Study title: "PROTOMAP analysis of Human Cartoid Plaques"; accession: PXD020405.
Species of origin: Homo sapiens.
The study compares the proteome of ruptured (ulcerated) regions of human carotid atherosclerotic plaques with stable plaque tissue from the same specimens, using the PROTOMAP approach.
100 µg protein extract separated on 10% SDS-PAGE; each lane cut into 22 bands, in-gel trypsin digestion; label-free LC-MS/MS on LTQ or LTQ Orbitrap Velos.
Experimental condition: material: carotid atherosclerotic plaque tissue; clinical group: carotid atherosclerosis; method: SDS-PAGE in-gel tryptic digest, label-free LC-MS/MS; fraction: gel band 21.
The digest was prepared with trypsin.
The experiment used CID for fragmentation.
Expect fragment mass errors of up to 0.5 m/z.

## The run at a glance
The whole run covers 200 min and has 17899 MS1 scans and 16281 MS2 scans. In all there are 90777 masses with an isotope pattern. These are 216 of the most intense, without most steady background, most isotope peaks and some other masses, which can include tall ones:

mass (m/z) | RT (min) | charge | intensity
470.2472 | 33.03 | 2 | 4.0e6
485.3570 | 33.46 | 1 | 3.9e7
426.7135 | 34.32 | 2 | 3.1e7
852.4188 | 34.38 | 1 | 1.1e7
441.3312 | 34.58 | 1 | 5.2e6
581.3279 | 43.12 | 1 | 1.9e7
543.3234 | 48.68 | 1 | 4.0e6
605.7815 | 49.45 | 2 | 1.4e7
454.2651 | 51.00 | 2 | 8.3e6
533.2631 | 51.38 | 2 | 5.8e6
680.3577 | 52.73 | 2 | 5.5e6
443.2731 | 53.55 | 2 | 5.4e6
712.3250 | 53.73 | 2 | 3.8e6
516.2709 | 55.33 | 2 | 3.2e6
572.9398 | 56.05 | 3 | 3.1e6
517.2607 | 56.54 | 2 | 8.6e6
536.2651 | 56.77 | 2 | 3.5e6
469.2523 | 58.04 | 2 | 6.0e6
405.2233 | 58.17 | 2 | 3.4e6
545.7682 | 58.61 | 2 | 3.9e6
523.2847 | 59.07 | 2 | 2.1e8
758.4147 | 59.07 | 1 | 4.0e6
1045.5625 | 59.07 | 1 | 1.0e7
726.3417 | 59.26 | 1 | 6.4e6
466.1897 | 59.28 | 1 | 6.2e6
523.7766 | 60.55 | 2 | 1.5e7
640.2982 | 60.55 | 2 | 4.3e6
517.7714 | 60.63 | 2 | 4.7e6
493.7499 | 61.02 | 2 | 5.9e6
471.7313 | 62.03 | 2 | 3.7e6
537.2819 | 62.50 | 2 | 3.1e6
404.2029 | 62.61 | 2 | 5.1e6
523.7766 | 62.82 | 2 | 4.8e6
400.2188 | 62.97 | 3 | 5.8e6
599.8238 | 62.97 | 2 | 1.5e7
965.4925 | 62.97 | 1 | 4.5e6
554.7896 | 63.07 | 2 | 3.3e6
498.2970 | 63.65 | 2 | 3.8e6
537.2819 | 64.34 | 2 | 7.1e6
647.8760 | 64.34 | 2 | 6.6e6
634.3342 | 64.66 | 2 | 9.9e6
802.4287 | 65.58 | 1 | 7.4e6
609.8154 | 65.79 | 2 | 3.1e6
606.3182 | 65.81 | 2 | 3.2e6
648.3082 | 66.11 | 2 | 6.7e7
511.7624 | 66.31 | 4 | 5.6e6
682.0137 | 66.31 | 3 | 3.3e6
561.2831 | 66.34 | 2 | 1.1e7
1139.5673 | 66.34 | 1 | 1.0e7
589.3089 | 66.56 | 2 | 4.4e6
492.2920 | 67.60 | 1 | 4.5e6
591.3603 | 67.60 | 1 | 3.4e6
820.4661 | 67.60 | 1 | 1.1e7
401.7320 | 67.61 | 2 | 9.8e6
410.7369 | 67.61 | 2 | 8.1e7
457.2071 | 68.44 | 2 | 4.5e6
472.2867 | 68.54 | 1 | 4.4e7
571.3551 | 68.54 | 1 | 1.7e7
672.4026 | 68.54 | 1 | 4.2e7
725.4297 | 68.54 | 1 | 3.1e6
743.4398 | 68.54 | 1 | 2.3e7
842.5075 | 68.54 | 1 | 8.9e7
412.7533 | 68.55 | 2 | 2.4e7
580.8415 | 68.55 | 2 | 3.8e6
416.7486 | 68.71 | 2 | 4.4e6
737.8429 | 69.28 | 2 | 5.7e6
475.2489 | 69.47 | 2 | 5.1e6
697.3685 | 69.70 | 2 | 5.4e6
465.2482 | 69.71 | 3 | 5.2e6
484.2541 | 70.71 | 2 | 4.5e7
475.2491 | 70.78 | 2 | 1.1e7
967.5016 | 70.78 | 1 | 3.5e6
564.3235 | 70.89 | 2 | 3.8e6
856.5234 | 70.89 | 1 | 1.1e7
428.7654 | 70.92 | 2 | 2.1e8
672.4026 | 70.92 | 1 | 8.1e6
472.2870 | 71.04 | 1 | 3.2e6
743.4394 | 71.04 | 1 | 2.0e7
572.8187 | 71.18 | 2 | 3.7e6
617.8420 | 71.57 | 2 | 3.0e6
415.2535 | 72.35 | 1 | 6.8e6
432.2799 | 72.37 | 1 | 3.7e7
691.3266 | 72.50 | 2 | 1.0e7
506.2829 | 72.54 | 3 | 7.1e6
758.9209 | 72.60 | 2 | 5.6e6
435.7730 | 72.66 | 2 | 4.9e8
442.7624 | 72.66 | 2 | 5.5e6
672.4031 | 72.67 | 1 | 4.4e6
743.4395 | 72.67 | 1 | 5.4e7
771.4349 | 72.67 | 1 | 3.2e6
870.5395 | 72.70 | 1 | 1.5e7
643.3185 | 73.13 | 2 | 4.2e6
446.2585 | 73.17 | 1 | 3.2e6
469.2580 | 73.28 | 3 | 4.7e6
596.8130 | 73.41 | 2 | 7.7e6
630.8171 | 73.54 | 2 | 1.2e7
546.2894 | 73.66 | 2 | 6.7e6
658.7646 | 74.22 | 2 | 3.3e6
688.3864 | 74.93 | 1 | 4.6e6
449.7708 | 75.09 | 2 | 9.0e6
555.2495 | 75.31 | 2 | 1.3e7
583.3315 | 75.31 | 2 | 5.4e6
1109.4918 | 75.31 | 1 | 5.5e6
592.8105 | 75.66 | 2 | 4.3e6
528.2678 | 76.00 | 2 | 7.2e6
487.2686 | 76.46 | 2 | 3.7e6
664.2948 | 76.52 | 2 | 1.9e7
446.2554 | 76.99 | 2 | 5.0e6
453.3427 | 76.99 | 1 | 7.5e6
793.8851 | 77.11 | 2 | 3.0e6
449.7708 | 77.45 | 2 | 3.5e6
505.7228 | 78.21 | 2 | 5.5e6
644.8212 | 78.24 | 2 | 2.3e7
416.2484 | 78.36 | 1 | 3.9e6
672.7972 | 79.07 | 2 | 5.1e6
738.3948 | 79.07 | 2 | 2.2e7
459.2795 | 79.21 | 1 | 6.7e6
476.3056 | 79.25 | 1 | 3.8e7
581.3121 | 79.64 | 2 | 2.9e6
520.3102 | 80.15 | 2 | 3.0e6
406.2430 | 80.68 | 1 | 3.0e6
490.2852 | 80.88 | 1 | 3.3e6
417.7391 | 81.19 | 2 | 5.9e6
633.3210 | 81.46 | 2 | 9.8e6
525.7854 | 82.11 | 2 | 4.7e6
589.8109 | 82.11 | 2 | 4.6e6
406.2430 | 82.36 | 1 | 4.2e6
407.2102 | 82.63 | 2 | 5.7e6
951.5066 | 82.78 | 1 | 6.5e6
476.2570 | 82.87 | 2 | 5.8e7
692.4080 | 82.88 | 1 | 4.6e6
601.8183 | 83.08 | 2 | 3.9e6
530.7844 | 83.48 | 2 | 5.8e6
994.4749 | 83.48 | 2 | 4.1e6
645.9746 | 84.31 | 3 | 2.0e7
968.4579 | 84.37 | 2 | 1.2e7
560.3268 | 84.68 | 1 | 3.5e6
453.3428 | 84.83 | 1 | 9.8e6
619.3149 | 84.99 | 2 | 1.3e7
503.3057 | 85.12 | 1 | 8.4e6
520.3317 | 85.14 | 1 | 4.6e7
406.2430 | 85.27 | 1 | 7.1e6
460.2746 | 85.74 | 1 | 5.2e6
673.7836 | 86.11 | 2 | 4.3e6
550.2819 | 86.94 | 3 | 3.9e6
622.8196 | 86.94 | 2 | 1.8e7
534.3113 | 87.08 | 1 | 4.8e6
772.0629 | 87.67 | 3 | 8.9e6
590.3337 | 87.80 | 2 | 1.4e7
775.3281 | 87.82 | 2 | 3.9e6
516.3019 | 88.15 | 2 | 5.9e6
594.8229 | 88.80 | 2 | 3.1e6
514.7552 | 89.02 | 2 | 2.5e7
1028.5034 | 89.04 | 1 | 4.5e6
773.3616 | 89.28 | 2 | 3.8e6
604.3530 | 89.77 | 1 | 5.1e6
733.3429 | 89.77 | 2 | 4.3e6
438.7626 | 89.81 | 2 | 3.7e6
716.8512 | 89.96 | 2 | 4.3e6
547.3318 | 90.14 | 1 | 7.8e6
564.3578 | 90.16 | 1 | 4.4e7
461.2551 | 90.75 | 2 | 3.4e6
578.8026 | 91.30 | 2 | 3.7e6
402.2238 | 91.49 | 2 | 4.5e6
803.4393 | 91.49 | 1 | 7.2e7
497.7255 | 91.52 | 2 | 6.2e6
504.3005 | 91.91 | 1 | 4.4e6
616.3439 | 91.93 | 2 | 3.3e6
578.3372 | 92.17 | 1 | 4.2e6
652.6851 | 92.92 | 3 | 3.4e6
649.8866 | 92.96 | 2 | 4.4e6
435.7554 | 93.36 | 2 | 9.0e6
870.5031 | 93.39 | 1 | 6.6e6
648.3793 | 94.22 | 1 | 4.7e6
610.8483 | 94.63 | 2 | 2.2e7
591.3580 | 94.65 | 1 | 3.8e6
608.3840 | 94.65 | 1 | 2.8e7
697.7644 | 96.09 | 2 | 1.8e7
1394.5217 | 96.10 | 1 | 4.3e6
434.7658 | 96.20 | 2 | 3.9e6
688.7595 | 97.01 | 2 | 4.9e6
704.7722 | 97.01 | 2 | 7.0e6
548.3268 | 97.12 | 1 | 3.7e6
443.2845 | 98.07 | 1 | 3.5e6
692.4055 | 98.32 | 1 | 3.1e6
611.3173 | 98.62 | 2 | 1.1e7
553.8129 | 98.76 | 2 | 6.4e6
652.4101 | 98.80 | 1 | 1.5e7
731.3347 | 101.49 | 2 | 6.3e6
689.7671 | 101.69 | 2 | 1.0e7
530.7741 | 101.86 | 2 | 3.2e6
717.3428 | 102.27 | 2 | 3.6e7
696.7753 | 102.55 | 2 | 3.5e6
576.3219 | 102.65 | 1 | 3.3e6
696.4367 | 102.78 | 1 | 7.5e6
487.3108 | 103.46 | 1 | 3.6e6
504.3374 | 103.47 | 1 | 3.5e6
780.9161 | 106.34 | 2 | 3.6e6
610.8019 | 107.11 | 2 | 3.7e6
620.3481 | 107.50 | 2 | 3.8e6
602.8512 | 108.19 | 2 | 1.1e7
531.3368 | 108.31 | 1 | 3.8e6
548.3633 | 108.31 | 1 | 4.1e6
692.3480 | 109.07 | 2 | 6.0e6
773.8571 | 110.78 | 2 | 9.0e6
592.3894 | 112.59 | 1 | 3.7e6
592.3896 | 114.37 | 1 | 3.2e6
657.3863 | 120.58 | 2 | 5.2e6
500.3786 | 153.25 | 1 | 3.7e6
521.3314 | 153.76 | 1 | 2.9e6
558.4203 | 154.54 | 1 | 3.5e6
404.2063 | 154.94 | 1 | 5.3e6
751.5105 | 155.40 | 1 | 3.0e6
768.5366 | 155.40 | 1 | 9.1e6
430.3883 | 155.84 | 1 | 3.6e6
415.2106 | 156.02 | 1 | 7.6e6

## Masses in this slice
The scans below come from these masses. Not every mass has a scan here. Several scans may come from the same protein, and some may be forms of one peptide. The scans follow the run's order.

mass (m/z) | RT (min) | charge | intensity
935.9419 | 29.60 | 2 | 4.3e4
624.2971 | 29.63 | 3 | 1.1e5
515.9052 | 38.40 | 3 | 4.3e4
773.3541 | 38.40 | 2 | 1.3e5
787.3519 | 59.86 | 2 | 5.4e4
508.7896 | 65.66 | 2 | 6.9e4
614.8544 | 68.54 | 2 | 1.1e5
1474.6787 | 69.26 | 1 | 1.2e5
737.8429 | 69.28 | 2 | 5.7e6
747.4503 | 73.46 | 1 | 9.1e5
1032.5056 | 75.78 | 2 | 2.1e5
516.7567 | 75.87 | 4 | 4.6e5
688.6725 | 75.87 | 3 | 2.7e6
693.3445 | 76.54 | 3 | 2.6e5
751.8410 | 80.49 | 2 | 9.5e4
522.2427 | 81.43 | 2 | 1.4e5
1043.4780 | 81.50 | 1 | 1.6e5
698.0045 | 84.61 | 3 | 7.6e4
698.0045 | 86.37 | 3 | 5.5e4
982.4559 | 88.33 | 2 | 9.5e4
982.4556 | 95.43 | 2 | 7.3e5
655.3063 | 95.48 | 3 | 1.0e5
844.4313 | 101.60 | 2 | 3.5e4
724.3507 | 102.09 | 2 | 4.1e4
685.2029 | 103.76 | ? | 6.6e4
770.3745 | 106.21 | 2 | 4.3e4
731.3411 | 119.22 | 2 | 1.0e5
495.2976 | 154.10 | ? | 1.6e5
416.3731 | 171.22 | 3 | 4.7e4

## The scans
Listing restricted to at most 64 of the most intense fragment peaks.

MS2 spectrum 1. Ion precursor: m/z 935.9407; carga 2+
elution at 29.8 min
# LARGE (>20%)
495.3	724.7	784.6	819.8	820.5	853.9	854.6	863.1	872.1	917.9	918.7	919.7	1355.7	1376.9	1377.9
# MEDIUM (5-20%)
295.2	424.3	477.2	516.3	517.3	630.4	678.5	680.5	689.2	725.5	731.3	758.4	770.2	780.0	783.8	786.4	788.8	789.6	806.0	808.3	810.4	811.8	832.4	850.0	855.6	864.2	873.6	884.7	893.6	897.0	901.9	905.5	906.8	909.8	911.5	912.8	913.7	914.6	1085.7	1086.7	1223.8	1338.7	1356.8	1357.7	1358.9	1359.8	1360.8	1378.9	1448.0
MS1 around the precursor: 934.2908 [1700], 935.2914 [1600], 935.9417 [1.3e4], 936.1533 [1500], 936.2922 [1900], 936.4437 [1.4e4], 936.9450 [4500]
Ranked matches:
1. [Formyl]-HEEAPGHRPTTNPNASK (0.85)
2. another sequence or form (0.15)
Source protein: Cysteine and glycine-rich protein 1 (CSRP1, P21291)
Ion assignments:
b2: 295.2
b3: 424.3
b4-H2O: 477.2
b4: 495.3
y5: 516.3
y5 iso1: 517.3
y6: 630.4
b12 2+: 678.5
y13 2+: 689.2
y14 2+: 724.7
a7: 758.4
b7: 786.4
b15 2+: 819.8
y8: 832.4
b16 2+: 863.1
y9-H2O: 911.5
y10: 1085.7
b12-NH3: 1338.7
b12: 1355.7
b12 iso1: 1356.8
y13-NH3: 1359.8
y13: 1376.9
y13 iso1: 1377.9
y14: 1448.0

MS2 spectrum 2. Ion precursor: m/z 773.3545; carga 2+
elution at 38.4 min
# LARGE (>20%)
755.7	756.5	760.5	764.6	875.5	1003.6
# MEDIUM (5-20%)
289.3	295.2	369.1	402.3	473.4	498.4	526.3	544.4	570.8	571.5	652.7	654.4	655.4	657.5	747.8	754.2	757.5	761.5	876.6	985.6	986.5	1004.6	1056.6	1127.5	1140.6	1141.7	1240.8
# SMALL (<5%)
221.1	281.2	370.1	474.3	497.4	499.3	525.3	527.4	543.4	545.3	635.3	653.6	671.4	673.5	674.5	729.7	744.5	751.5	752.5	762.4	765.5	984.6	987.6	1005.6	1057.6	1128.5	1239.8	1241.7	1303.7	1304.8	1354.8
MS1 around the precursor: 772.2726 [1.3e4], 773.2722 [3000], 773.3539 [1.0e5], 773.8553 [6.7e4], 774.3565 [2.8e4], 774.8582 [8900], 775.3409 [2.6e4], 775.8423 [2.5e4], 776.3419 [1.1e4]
Ranked matches:
1. QNYHQDSEAAINR (0.99)
Source protein: Ferritin heavy chain (FTH1, P02794)
Ion assignments:
y2: 289.3
y3: 402.3
y4: 473.4
y4 iso1: 474.3
b4-H2O: 525.3
b4-NH3: 526.3
b4: 543.4
y5: 544.4
y5 iso1: 545.3
y10 2+: 570.8
y11 2+: 652.7
b5-NH3: 654.4
b5: 671.4
y6: 673.5
y7: 760.5
y7 iso1: 761.5
p-H2O 2+: 764.6
y8: 875.5
y8 iso1: 876.6
b8-H2O: 984.6
y9-H2O: 985.6
y9: 1003.6
y9 iso1: 1004.6
b9-NH3: 1056.6
b9-NH3 iso1: 1057.6
b10-NH3: 1127.5
b10-NH3 iso1: 1128.5
y10: 1140.6
y10 iso1: 1141.7
y11: 1303.7
y11 iso1: 1304.8
b12-NH3: 1354.8

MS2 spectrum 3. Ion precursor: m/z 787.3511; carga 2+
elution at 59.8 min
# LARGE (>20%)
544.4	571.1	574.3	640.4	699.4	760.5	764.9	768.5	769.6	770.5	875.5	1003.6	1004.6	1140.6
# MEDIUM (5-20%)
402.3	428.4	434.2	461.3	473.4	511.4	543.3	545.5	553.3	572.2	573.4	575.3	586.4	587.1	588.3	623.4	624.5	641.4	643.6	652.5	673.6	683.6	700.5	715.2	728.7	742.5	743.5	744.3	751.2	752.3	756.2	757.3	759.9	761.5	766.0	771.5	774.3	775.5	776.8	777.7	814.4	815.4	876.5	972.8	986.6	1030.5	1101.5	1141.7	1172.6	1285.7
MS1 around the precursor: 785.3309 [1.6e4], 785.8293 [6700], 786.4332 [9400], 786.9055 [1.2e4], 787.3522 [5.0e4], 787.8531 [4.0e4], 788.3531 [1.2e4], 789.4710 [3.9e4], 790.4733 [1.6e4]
Relative to scan 2, the neutral mass is about 27.99 Da heavier. The peaks in common include that scan's y3, y4, y5, y7, y8, y9, y10 and y11 2+. Moved by the same mass: scan 2's b5 to 699.4.
Ranked matches:
1. [Formyl]-QNYHQDSEAAINR (0.90)
Source protein: Ferritin heavy chain (FTH1, P02794)
Ion assignments:
y3: 402.3
b3: 434.2
y4: 473.4
a4: 543.3
y5: 544.4
y5 iso1: 545.5
b4-H2O: 553.3
y10 2+ or b4: 571.1
y11 2+: 652.5
b5: 699.4
b5 iso1: 700.5
y7-H2O: 742.5
y7: 760.5
y7 iso1: 761.5
b6: 814.4
b6 iso1: 815.4
y8: 875.5
y8 iso1: 876.5
y9: 1003.6
y9 iso1: 1004.6
b8: 1030.5
b9: 1101.5
y10: 1140.6
y10 iso1: 1141.7
b10: 1172.6
b11 or y11-H2O: 1285.7

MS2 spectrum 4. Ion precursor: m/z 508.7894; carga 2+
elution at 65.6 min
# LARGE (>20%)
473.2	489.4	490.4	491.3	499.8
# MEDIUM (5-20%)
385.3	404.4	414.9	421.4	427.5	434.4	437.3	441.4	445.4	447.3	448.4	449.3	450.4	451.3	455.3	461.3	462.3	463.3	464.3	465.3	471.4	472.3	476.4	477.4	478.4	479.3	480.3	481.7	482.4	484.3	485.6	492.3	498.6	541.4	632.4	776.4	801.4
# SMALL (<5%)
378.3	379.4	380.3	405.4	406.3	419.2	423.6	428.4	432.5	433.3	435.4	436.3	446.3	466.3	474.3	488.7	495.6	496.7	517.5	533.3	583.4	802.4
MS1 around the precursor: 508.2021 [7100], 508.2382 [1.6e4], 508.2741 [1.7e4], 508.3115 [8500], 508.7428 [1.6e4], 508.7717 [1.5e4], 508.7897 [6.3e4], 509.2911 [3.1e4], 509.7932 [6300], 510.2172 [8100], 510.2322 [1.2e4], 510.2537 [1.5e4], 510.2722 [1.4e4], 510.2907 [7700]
Ranked matches:
1. LGTIRPSSSV (0.60)
2. another sequence or form (0.40)
Source protein: Tubulointerstitial nephritis antigen-like (TINAGL1, Q9GZM7), if the peptide is right
Ion assignments:
b4: 385.3
y5: 476.4
p-H2O 2+: 499.8
b5: 541.4
y6: 632.4

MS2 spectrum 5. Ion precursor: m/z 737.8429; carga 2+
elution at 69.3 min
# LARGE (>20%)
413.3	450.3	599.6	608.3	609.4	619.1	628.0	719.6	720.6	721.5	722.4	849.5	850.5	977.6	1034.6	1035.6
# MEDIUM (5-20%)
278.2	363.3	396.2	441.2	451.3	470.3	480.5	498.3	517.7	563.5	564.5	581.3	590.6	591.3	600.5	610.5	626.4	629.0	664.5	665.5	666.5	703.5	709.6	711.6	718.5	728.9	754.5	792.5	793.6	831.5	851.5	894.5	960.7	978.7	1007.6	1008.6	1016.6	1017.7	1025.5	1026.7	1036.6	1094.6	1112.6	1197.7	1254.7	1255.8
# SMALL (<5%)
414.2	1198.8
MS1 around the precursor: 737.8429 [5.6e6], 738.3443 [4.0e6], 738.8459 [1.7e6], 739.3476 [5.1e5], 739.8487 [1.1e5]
Ranked matches:
1. GYGYGQGAGTLSTDK (0.99)
Source protein: Cysteine and glycine-rich protein 1 (CSRP1, P21291)
Ion assignments:
b3: 278.2
y3: 363.3
a4: 413.3
b4: 441.2
y4: 450.3
y4 iso1: 451.3
a5: 470.3
b5: 498.3
y5: 563.5
y5 iso1: 564.5
y12 2+: 599.6
b6-H2O: 608.3
b6-NH3: 609.4
b6-NH3 iso1: 610.5
y13-H2O 2+: 619.1
b6: 626.4
y13 2+: 628.0
y6: 664.5
b7-H2O: 665.5
y7-H2O: 703.5
y14 2+: 709.6
y7: 721.5
y7 iso1: 722.4
p-H2O 2+: 728.9
b8: 754.5
y8: 792.5
y8 iso1: 793.6
y9-H2O: 831.5
y9: 849.5
y9 iso1: 850.5
b10-H2O: 894.5
y10-NH3: 960.7
y10: 977.6
y10 iso1: 978.7
b11-H2O: 1007.6
b11-H2O iso1: 1008.6
y11-H2O: 1016.6
b11: 1025.5
b11 iso1: 1026.7
y11: 1034.6
y11 iso1: 1035.6
b12-H2O: 1094.6
b12: 1112.6
y12: 1197.7
y12 iso1: 1198.8
y13: 1254.7
y13 iso1: 1255.8

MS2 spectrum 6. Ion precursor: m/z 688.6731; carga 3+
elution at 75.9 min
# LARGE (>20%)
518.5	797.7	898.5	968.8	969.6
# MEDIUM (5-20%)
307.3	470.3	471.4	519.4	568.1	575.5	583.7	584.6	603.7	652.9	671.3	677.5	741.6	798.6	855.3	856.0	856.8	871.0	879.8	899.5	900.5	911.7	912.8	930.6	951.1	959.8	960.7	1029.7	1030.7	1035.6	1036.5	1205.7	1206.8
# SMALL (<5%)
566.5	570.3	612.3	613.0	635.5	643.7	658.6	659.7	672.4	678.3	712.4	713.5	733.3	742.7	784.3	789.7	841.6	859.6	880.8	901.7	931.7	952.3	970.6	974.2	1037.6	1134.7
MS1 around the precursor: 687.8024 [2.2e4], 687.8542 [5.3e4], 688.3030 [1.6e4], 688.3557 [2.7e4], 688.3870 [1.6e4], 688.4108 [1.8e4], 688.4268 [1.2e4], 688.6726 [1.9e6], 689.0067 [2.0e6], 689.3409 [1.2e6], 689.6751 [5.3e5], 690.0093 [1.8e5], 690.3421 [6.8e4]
Ranked matches:
1. KNLDSTTVAVHGEEIYC[Carbamidomethyl]K (0.99)
Source protein: Cysteine and glycine-rich protein 1 (CSRP1, P21291)
Ion assignments:
y2: 307.3
y3: 470.3
b4: 471.4
y8 2+: 518.5
y9 2+: 568.1
b11 2+: 583.7
y11 2+: 652.9
y5: 712.4
b14 2+: 741.6
y14 2+: 797.7
y15 2+: 855.3
b8: 859.6
b16 2+: 879.8
y7: 898.5
y7 iso1: 899.5
y16 2+: 911.7
b9: 930.6
b9 iso1: 931.7
b17 2+ or y17-H2O 2+: 959.8
y17 2+: 968.8
b10: 1029.7
b10 iso1: 1030.7
y8: 1035.6
y8 iso1: 1036.5
y9: 1134.7

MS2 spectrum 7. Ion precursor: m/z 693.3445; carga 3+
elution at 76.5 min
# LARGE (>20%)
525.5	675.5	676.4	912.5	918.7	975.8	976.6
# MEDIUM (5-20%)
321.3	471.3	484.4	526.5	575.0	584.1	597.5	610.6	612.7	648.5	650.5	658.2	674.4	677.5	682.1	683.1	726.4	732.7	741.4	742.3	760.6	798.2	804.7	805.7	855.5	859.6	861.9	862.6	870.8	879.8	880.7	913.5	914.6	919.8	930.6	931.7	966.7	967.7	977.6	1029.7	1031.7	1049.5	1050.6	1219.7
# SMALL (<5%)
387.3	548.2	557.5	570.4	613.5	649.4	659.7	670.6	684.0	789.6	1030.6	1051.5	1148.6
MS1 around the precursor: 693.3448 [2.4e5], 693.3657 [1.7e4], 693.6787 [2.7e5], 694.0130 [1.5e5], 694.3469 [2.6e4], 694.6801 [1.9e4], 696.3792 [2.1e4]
Relative to scan 6, this peptide measures about 14.01 Da heavier. Shared peaks include that scan's b4, b8, b9, b10, b11 2+, b14 2+ and b16 2+. Moved by the same mass: scan 6's y2 to 321.3, y3 to 484.4, y5 to 726.4, y7 to 912.5, y8 to 1049.5.
Ranked matches:
1. KNLDSTTVAVHGEEIYC[Propionamide]K (0.75)
2. another sequence or form (0.25)
Source protein: Cysteine and glycine-rich protein 1 (CSRP1, P21291), if the peptide is right
Ion assignments:
y2: 321.3
b4: 471.3
y3: 484.4
y8 2+: 525.5
y9 2+ or b11-H2O 2+: 575.0
b11 2+: 584.1
y4: 597.5
y10 2+: 610.6
y5: 726.4
b14 2+: 741.4
b7-H2O: 742.3
b7: 760.6
b15 2+: 798.2
y14 2+: 804.7
y6: 855.5
b8: 859.6
y15 2+: 861.9
b16 2+: 879.8
y7: 912.5
y7 iso1: 913.5
y16 2+: 918.7
b9: 930.6
b9 iso1: 931.7
b17 2+ or y17-H2O 2+: 966.7
y17 2+: 975.8
b10: 1029.7
b10 iso1: 1030.6
y8: 1049.5
y8 iso1: 1050.6
y9: 1148.6
y10: 1219.7

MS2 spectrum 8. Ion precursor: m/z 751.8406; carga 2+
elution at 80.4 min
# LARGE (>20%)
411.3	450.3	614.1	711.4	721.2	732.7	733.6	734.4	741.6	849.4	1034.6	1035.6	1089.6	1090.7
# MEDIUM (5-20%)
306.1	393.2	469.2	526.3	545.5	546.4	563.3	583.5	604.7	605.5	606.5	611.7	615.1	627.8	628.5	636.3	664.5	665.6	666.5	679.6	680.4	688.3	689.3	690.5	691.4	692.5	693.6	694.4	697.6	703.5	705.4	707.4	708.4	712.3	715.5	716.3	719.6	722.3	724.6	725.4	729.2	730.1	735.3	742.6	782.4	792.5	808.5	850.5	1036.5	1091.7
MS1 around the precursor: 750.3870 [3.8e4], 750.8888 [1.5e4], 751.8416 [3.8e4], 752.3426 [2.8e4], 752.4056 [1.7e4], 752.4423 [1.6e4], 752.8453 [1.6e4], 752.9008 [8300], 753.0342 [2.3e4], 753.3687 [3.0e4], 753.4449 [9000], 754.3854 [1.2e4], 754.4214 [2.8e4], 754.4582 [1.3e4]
Against scan 5, this peptide measures about 28.00 Da heavier. The peaks in common include that scan's y4, y5, y6, y8, y9, y11 and y13 2+. Shifted by that mass: scan 5's b3 to 306.1, b4 to 469.2, b5 to 526.3, b8 to 782.4.
Ranked matches:
1. [Formyl]-GYGYGQGAGTLSTDK (0.90)
Source protein: Cysteine and glycine-rich protein 1 (CSRP1, P21291)
Ion assignments:
b3: 306.1
y4: 450.3
b4: 469.2
b5: 526.3
y5: 563.3
y13 2+: 627.8
b6-H2O: 636.3
y6: 664.5
y7-H2O: 703.5
b7: 711.4
b7 iso1: 712.3
b8: 782.4
y8: 792.5
y9: 849.4
y9 iso1: 850.5
y11: 1034.6
b11-H2O: 1035.6

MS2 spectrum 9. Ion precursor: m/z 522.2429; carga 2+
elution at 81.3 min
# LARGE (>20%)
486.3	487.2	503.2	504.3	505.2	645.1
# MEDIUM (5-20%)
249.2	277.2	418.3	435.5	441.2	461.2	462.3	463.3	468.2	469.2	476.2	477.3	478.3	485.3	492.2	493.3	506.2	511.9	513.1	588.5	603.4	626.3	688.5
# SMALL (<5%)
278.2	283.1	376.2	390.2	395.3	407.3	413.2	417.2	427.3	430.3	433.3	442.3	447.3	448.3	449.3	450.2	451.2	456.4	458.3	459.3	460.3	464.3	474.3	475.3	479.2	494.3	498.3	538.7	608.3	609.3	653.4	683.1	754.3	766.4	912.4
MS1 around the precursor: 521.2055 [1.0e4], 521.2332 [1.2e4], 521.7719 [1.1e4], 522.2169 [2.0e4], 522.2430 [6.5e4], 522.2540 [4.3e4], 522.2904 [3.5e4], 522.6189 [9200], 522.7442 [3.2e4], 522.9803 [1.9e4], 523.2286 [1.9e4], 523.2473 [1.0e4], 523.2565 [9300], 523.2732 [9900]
Against scan 5, this peptide measures about 431.20 Da lighter. The peaks in common include scan 5's b4, b5, b6 and b8. Moved by the same mass: that scan's y9 to 418.3 (y5 here), y11 to 603.4 (y7 here), y12 to 766.4 (y8 here).
Ranked matches:
1. GYGYGQGAGTL (0.90)
Source protein: Cysteine and glycine-rich protein 1 (CSRP1, P21291) (or a close relative)
Ion assignments:
a4: 413.2
y5: 418.3
b4: 441.2
b4 iso1: 442.3
b5: 498.3
y7: 603.4
b6-H2O: 608.3
b6: 626.3
b8: 754.3
y8: 766.4
b10: 912.4

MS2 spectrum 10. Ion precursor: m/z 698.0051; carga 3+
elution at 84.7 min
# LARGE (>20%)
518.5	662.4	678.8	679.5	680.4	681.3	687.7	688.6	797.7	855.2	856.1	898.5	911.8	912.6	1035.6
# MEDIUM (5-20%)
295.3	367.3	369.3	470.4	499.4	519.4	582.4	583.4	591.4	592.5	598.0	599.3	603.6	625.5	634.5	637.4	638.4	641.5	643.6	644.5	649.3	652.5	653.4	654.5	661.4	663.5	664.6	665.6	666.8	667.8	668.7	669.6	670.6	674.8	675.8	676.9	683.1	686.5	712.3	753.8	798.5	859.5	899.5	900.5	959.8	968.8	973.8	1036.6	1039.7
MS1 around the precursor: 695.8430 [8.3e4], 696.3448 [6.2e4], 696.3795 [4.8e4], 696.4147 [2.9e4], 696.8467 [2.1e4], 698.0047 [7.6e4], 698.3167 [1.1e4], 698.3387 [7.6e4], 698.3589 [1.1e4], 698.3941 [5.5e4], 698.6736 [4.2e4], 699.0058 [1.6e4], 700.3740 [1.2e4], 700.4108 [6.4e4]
Ranked matches:
1. [Formyl]-KNLDSTTVAVHGEEIYC[Carbamidomethyl]K (0.50)
2. K[Formyl]NLDSTTVAVHGEEIYC[Carbamidomethyl]K (0.40)
Too few site-determining ions to place the modification firmly.
Source protein: Cysteine and glycine-rich protein 1 (CSRP1, P21291)
Ion assignments, taking the likeliest candidate:
b3-NH3: 367.3
y3: 470.4
b4: 499.4
y8 2+: 518.5
y4: 583.4
b11 2+: 598.0
y10 2+: 603.6
y5: 712.3
y13 2+: 753.8
y14 2+: 797.7
y15 2+: 855.2
a8: 859.5
y7: 898.5
y7 iso1: 899.5
y16 2+: 911.8
y17 2+: 968.8
b17 2+: 973.8
y8: 1035.6
y8 iso1: 1036.6
b10-H2O: 1039.7

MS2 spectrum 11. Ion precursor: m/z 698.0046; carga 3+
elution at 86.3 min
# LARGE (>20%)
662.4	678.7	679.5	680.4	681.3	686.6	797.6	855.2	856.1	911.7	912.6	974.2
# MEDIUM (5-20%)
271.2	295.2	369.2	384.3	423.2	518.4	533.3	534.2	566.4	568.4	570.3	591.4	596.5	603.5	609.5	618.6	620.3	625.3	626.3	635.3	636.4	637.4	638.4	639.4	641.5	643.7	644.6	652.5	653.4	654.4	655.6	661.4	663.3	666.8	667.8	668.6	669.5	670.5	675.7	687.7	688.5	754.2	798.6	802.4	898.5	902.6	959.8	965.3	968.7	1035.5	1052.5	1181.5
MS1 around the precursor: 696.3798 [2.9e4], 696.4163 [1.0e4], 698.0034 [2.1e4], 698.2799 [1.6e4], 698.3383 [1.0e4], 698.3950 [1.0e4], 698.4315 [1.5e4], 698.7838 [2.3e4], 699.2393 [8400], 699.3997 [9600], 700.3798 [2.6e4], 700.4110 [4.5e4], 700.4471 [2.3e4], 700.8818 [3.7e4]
Against scan 6, this peptide measures about 27.99 Da heavier. The peaks in common include that scan's y7, y8, y8 2+, y14 2+, y15 2+, y16 2+ and y17 2+.
Ranked matches:
1. K[Formyl]NLDSTTVAVHGEEIYC[Carbamidomethyl]K (0.80)
2. [Formyl]-KNLDSTTVAVHGEEIYC[Carbamidomethyl]K (0.05)
Too few site-determining ions to place the modification firmly.
Source protein: Cysteine and glycine-rich protein 1 (CSRP1, P21291)
Ion assignments, taking the likeliest candidate:
b2: 271.2
b3: 384.3
y8 2+: 518.4
y10 2+: 603.5
b6-H2O: 669.5
y13 2+: 754.2
y14 2+: 797.6
y15 2+: 855.2
y7: 898.5
y16-H2O 2+: 902.6
y16 2+: 911.7
y17 2+: 968.7
y8: 1035.5

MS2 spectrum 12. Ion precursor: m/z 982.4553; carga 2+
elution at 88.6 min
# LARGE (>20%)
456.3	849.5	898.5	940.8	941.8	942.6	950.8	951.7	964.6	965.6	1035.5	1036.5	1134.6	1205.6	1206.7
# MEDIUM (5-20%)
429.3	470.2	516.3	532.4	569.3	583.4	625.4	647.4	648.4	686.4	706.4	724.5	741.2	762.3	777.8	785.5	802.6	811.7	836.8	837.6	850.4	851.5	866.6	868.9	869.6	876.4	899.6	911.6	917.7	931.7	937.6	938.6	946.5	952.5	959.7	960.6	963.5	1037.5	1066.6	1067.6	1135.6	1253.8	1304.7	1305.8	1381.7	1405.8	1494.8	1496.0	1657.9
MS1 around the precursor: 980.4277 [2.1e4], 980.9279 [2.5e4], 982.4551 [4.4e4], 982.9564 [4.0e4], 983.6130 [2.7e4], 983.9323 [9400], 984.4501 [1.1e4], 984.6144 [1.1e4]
Relative to scan 6, the neutral mass is about 100.10 Da lighter. Shared peaks include that scan's y3, y7, y8 and y9.
Ranked matches:
1. NLDS[Formyl]TTVAVHGEEIYC[Carbamidomethyl]K (0.65)
2. NLDST[Formyl]TVAVHGEEIYC[Carbamidomethyl]K (0.20)
3. another sequence or form (0.15)
Too few site-determining ions to place the modification firmly.
Source protein: Cysteine and glycine-rich protein 1 (CSRP1, P21291)
Ion assignments, taking the likeliest candidate:
y3: 470.2
y4: 583.4
y14 2+: 811.7
y15 2+: 868.9
y7: 898.5
y7 iso1: 899.6
b9-H2O: 911.6
y8: 1035.5
y8 iso1: 1036.5
b10: 1066.6
b10 iso1: 1067.6
y9: 1134.6
y9 iso1: 1135.6
y10: 1205.6
y10 iso1: 1206.7
y11: 1304.7
y11 iso1: 1305.8
b13: 1381.7
y12: 1405.8
b14: 1494.8
b14 iso1: 1496.0
b15: 1657.9

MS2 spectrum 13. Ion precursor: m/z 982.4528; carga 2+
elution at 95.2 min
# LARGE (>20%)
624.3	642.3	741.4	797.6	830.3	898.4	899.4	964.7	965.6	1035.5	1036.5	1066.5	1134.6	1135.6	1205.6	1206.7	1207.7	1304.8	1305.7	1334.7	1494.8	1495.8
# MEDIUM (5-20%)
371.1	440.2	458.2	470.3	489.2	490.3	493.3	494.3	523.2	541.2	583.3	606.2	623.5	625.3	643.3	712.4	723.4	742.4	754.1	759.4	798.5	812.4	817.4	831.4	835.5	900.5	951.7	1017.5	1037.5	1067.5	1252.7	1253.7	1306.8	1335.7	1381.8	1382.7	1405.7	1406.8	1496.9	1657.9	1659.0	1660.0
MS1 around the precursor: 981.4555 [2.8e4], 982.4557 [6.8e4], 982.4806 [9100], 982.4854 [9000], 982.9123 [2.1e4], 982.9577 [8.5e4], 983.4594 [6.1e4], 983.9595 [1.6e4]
Relative to scan 6, this peptide measures about 100.11 Da lighter. Shared peaks include that scan's y3, y5, y7, y8, y9 and y14 2+. Moved by the same mass: scan 6's b4 to 371.1 (b3 here), b8 to 759.4 (b7 here), b9 to 830.3 (b8 here).
Ranked matches:
1. [Formyl]-NLDSTTVAVHGEEIYC[Carbamidomethyl]K (0.85)
2. another sequence or form (0.15)
Source protein: Cysteine and glycine-rich protein 1 (CSRP1, P21291)
Ion assignments:
b3: 371.1
b4-H2O: 440.2
b4: 458.2
y3: 470.3
b5-H2O: 541.2
y4: 583.3
b6-H2O: 642.3
y5: 712.4
b7-H2O: 741.4
y13 2+: 754.1
b7: 759.4
y14 2+: 797.6
b8-H2O: 812.4
b8: 830.3
b8 iso1: 831.4
y7: 898.4
y7 iso1: 899.4
y8-H2O: 1017.5
y8: 1035.5
y8 iso1: 1036.5
b10: 1066.5
b10 iso1: 1067.5
y9: 1134.6
y9 iso1: 1135.6
y10: 1205.6
y10 iso1: 1206.7
b12: 1252.7
b12 iso1: 1253.7
y11: 1304.8
y11 iso1: 1305.7
b13: 1381.8
b13 iso1: 1382.7
y12: 1405.7
y12 iso1: 1406.8
b14: 1494.8
b14 iso1: 1495.8
b15: 1657.9
b15 iso1: 1659.0

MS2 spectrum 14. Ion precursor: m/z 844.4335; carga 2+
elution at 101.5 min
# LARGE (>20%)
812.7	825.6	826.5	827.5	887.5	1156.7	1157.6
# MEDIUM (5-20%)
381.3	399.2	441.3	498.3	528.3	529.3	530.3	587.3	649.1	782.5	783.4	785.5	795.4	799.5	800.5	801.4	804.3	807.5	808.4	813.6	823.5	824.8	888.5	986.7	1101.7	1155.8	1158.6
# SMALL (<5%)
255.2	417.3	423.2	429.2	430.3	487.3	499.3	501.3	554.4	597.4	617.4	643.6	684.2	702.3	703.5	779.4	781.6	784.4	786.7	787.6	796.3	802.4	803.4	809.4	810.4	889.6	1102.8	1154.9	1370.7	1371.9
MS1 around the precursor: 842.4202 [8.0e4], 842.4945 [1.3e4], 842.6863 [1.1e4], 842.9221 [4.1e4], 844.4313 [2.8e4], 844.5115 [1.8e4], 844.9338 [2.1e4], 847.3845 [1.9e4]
Ranked matches:
1. [Formyl]-VKDTDDVPM[Oxidation]ILVGNK (0.30)
2. another sequence or form (0.70)
Source protein: Ras-related protein Rap-1b (RAP1B, P61224) (or a close relative), if the peptide is right
Ion assignments:
y4-H2O: 399.2
y4: 417.3
y5: 530.3
b5: 587.3
y6: 643.6
b6-H2O: 684.2
b6: 702.3
b7-H2O: 783.4
b7: 801.4
b7 iso1: 802.4
y8: 887.5
y8 iso1: 888.5
y9: 986.7
y10: 1101.7
y10 iso1: 1102.8
b12: 1370.7

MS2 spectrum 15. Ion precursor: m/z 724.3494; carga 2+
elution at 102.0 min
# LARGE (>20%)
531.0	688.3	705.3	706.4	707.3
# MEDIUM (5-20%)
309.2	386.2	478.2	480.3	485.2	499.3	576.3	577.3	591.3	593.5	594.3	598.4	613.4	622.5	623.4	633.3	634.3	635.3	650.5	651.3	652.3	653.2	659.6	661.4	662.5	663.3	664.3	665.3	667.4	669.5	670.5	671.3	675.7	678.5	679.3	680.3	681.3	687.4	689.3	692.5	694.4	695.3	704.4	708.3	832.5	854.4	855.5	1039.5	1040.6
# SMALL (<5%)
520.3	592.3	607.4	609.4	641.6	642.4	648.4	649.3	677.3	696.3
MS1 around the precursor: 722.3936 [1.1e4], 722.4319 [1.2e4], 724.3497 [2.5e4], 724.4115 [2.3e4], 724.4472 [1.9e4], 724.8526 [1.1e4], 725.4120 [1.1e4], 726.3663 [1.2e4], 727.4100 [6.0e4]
Ranked matches: no confident match

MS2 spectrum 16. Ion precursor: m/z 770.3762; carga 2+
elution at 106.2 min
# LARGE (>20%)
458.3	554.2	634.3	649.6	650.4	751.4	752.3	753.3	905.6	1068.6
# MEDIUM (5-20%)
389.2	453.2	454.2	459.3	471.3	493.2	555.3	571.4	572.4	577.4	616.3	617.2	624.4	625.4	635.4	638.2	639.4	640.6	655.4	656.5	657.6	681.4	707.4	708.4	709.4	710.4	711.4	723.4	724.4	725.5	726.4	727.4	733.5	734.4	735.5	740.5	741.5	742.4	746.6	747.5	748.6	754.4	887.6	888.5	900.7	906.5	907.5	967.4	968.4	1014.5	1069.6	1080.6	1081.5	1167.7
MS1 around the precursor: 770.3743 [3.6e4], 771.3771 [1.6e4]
Ranked matches:
1. EGGQ[Deamidated]VYGTLGGMLTR (0.95)
Source protein: Proteasome subunit beta type-9 (PSMB9, P28065)
Ion assignments:
y3: 389.2
y5: 577.4
y6-H2O: 616.3
b6-H2O: 617.2
y6: 634.3
y7: 747.5
y7 iso1: 748.6
y9-H2O: 887.6
y9: 905.6
b9: 906.5
b9 iso1: 907.5
y10: 1068.6
y10 iso1: 1069.6
y11: 1167.7

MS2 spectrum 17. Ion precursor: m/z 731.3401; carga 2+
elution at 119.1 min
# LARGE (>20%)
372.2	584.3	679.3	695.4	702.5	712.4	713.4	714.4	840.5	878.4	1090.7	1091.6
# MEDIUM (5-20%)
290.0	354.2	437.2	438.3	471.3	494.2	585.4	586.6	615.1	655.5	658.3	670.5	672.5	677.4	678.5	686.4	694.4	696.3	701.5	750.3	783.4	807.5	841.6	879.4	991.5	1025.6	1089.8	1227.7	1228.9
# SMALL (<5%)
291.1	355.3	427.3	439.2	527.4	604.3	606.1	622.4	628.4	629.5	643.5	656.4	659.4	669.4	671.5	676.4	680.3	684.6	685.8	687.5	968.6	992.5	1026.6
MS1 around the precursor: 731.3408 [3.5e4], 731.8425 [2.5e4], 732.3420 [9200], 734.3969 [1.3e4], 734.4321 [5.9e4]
Ranked matches:
1. [Formyl]-GFGFGQGAGALVHSE (0.90)
Source protein: Cysteine and glycine-rich protein 1 (CSRP1, P21291)
Ion assignments:
b3: 290.0
y3-H2O: 354.2
y3: 372.2
b4: 437.2
y4: 471.3
b5: 494.2
y5: 584.3
y5 iso1: 585.4
b6-H2O: 604.3
b6: 622.4
y6: 655.5
y6 iso1: 656.4
b7: 679.3
b7 iso1: 680.3
y7-H2O: 694.4
y7: 712.4
b8: 750.3
y8: 783.4
b9: 807.5
y9: 840.5
y9 iso1: 841.6
b10: 878.4
b10 iso1: 879.4
y10: 968.6
b11: 991.5
b11 iso1: 992.5
y11: 1025.6
y11 iso1: 1026.6
b12: 1090.7
b12 iso1: 1091.6
b13: 1227.7
b13 iso1: 1228.9

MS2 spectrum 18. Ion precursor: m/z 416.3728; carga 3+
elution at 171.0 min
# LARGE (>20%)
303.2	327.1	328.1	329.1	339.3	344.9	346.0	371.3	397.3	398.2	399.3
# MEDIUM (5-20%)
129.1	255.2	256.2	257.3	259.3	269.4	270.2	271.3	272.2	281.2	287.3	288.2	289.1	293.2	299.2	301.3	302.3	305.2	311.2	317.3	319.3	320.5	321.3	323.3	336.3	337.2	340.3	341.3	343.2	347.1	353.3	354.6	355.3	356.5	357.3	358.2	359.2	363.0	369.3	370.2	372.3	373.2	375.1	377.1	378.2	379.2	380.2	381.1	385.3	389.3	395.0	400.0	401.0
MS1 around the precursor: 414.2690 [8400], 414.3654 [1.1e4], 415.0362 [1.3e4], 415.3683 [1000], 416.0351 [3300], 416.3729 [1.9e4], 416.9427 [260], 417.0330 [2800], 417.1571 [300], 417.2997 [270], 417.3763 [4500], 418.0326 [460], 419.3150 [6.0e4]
Ranked matches: none found

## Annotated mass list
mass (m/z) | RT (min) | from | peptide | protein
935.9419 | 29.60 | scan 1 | [Formyl]-HEEAPGHRPTTNPNASK | CSRP1
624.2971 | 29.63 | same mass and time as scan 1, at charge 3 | [Formyl]-HEEAPGHRPTTNPNASK | CSRP1
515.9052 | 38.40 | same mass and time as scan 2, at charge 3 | QNYHQDSEAAINR | FTH1
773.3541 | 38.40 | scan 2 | QNYHQDSEAAINR | FTH1
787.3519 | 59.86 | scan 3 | [Formyl]-QNYHQDSEAAINR | FTH1
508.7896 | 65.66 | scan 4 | LGTIRPSSSV (uncertain) | TINAGL1, if the peptide is right
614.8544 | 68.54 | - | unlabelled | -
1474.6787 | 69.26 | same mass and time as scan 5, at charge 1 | GYGYGQGAGTLSTDK | CSRP1
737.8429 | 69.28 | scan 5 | GYGYGQGAGTLSTDK | CSRP1
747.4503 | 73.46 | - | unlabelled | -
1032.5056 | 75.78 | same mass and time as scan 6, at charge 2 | KNLDSTTVAVHGEEIYC[Carbamidomethyl]K | CSRP1
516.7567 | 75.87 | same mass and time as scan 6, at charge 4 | KNLDSTTVAVHGEEIYC[Carbamidomethyl]K | CSRP1
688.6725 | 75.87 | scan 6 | KNLDSTTVAVHGEEIYC[Carbamidomethyl]K | CSRP1
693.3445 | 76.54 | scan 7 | KNLDSTTVAVHGEEIYC[Propionamide]K (uncertain) | CSRP1, if the peptide is right
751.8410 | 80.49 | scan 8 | [Formyl]-GYGYGQGAGTLSTDK | CSRP1
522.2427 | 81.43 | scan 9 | GYGYGQGAGTL | CSRP1 (or a close relative)
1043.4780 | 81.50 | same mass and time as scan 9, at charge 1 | GYGYGQGAGTL | CSRP1 (or a close relative)
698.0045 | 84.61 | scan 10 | [Formyl]-KNLDSTTVAVHGEEIYC[Carbamidomethyl]K (site uncertain) | CSRP1
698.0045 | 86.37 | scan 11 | K[Formyl]NLDSTTVAVHGEEIYC[Carbamidomethyl]K (site uncertain) | CSRP1
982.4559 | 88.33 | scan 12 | NLDS[Formyl]TTVAVHGEEIYC[Carbamidomethyl]K (site uncertain) | CSRP1
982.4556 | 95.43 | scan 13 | [Formyl]-NLDSTTVAVHGEEIYC[Carbamidomethyl]K | CSRP1
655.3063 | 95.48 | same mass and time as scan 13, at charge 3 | [Formyl]-NLDSTTVAVHGEEIYC[Carbamidomethyl]K | CSRP1
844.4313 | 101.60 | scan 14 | [Formyl]-VKDTDDVPM[Oxidation]ILVGNK (only a guess) | RAP1B (or a close relative), if the peptide is right
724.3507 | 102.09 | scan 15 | unlabelled | -
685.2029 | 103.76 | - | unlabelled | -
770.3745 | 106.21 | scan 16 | EGGQ[Deamidated]VYGTLGGMLTR | PSMB9
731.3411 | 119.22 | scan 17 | [Formyl]-GFGFGQGAGALVHSE | CSRP1
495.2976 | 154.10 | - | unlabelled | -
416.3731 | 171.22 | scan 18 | unlabelled | -

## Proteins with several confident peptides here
- Scans 1, 5, 6, 8, 9, 10, 11, 12, 13 and 17: 6 peptides of Cysteine and glycine-rich protein 1 (CSRP1, P21291). These scans cover residues 42-59, 70-84, 92-108 and 179-193 of its 193 residues. 1 of the peptides could also come from a close relative. Scan 7 may belong here too.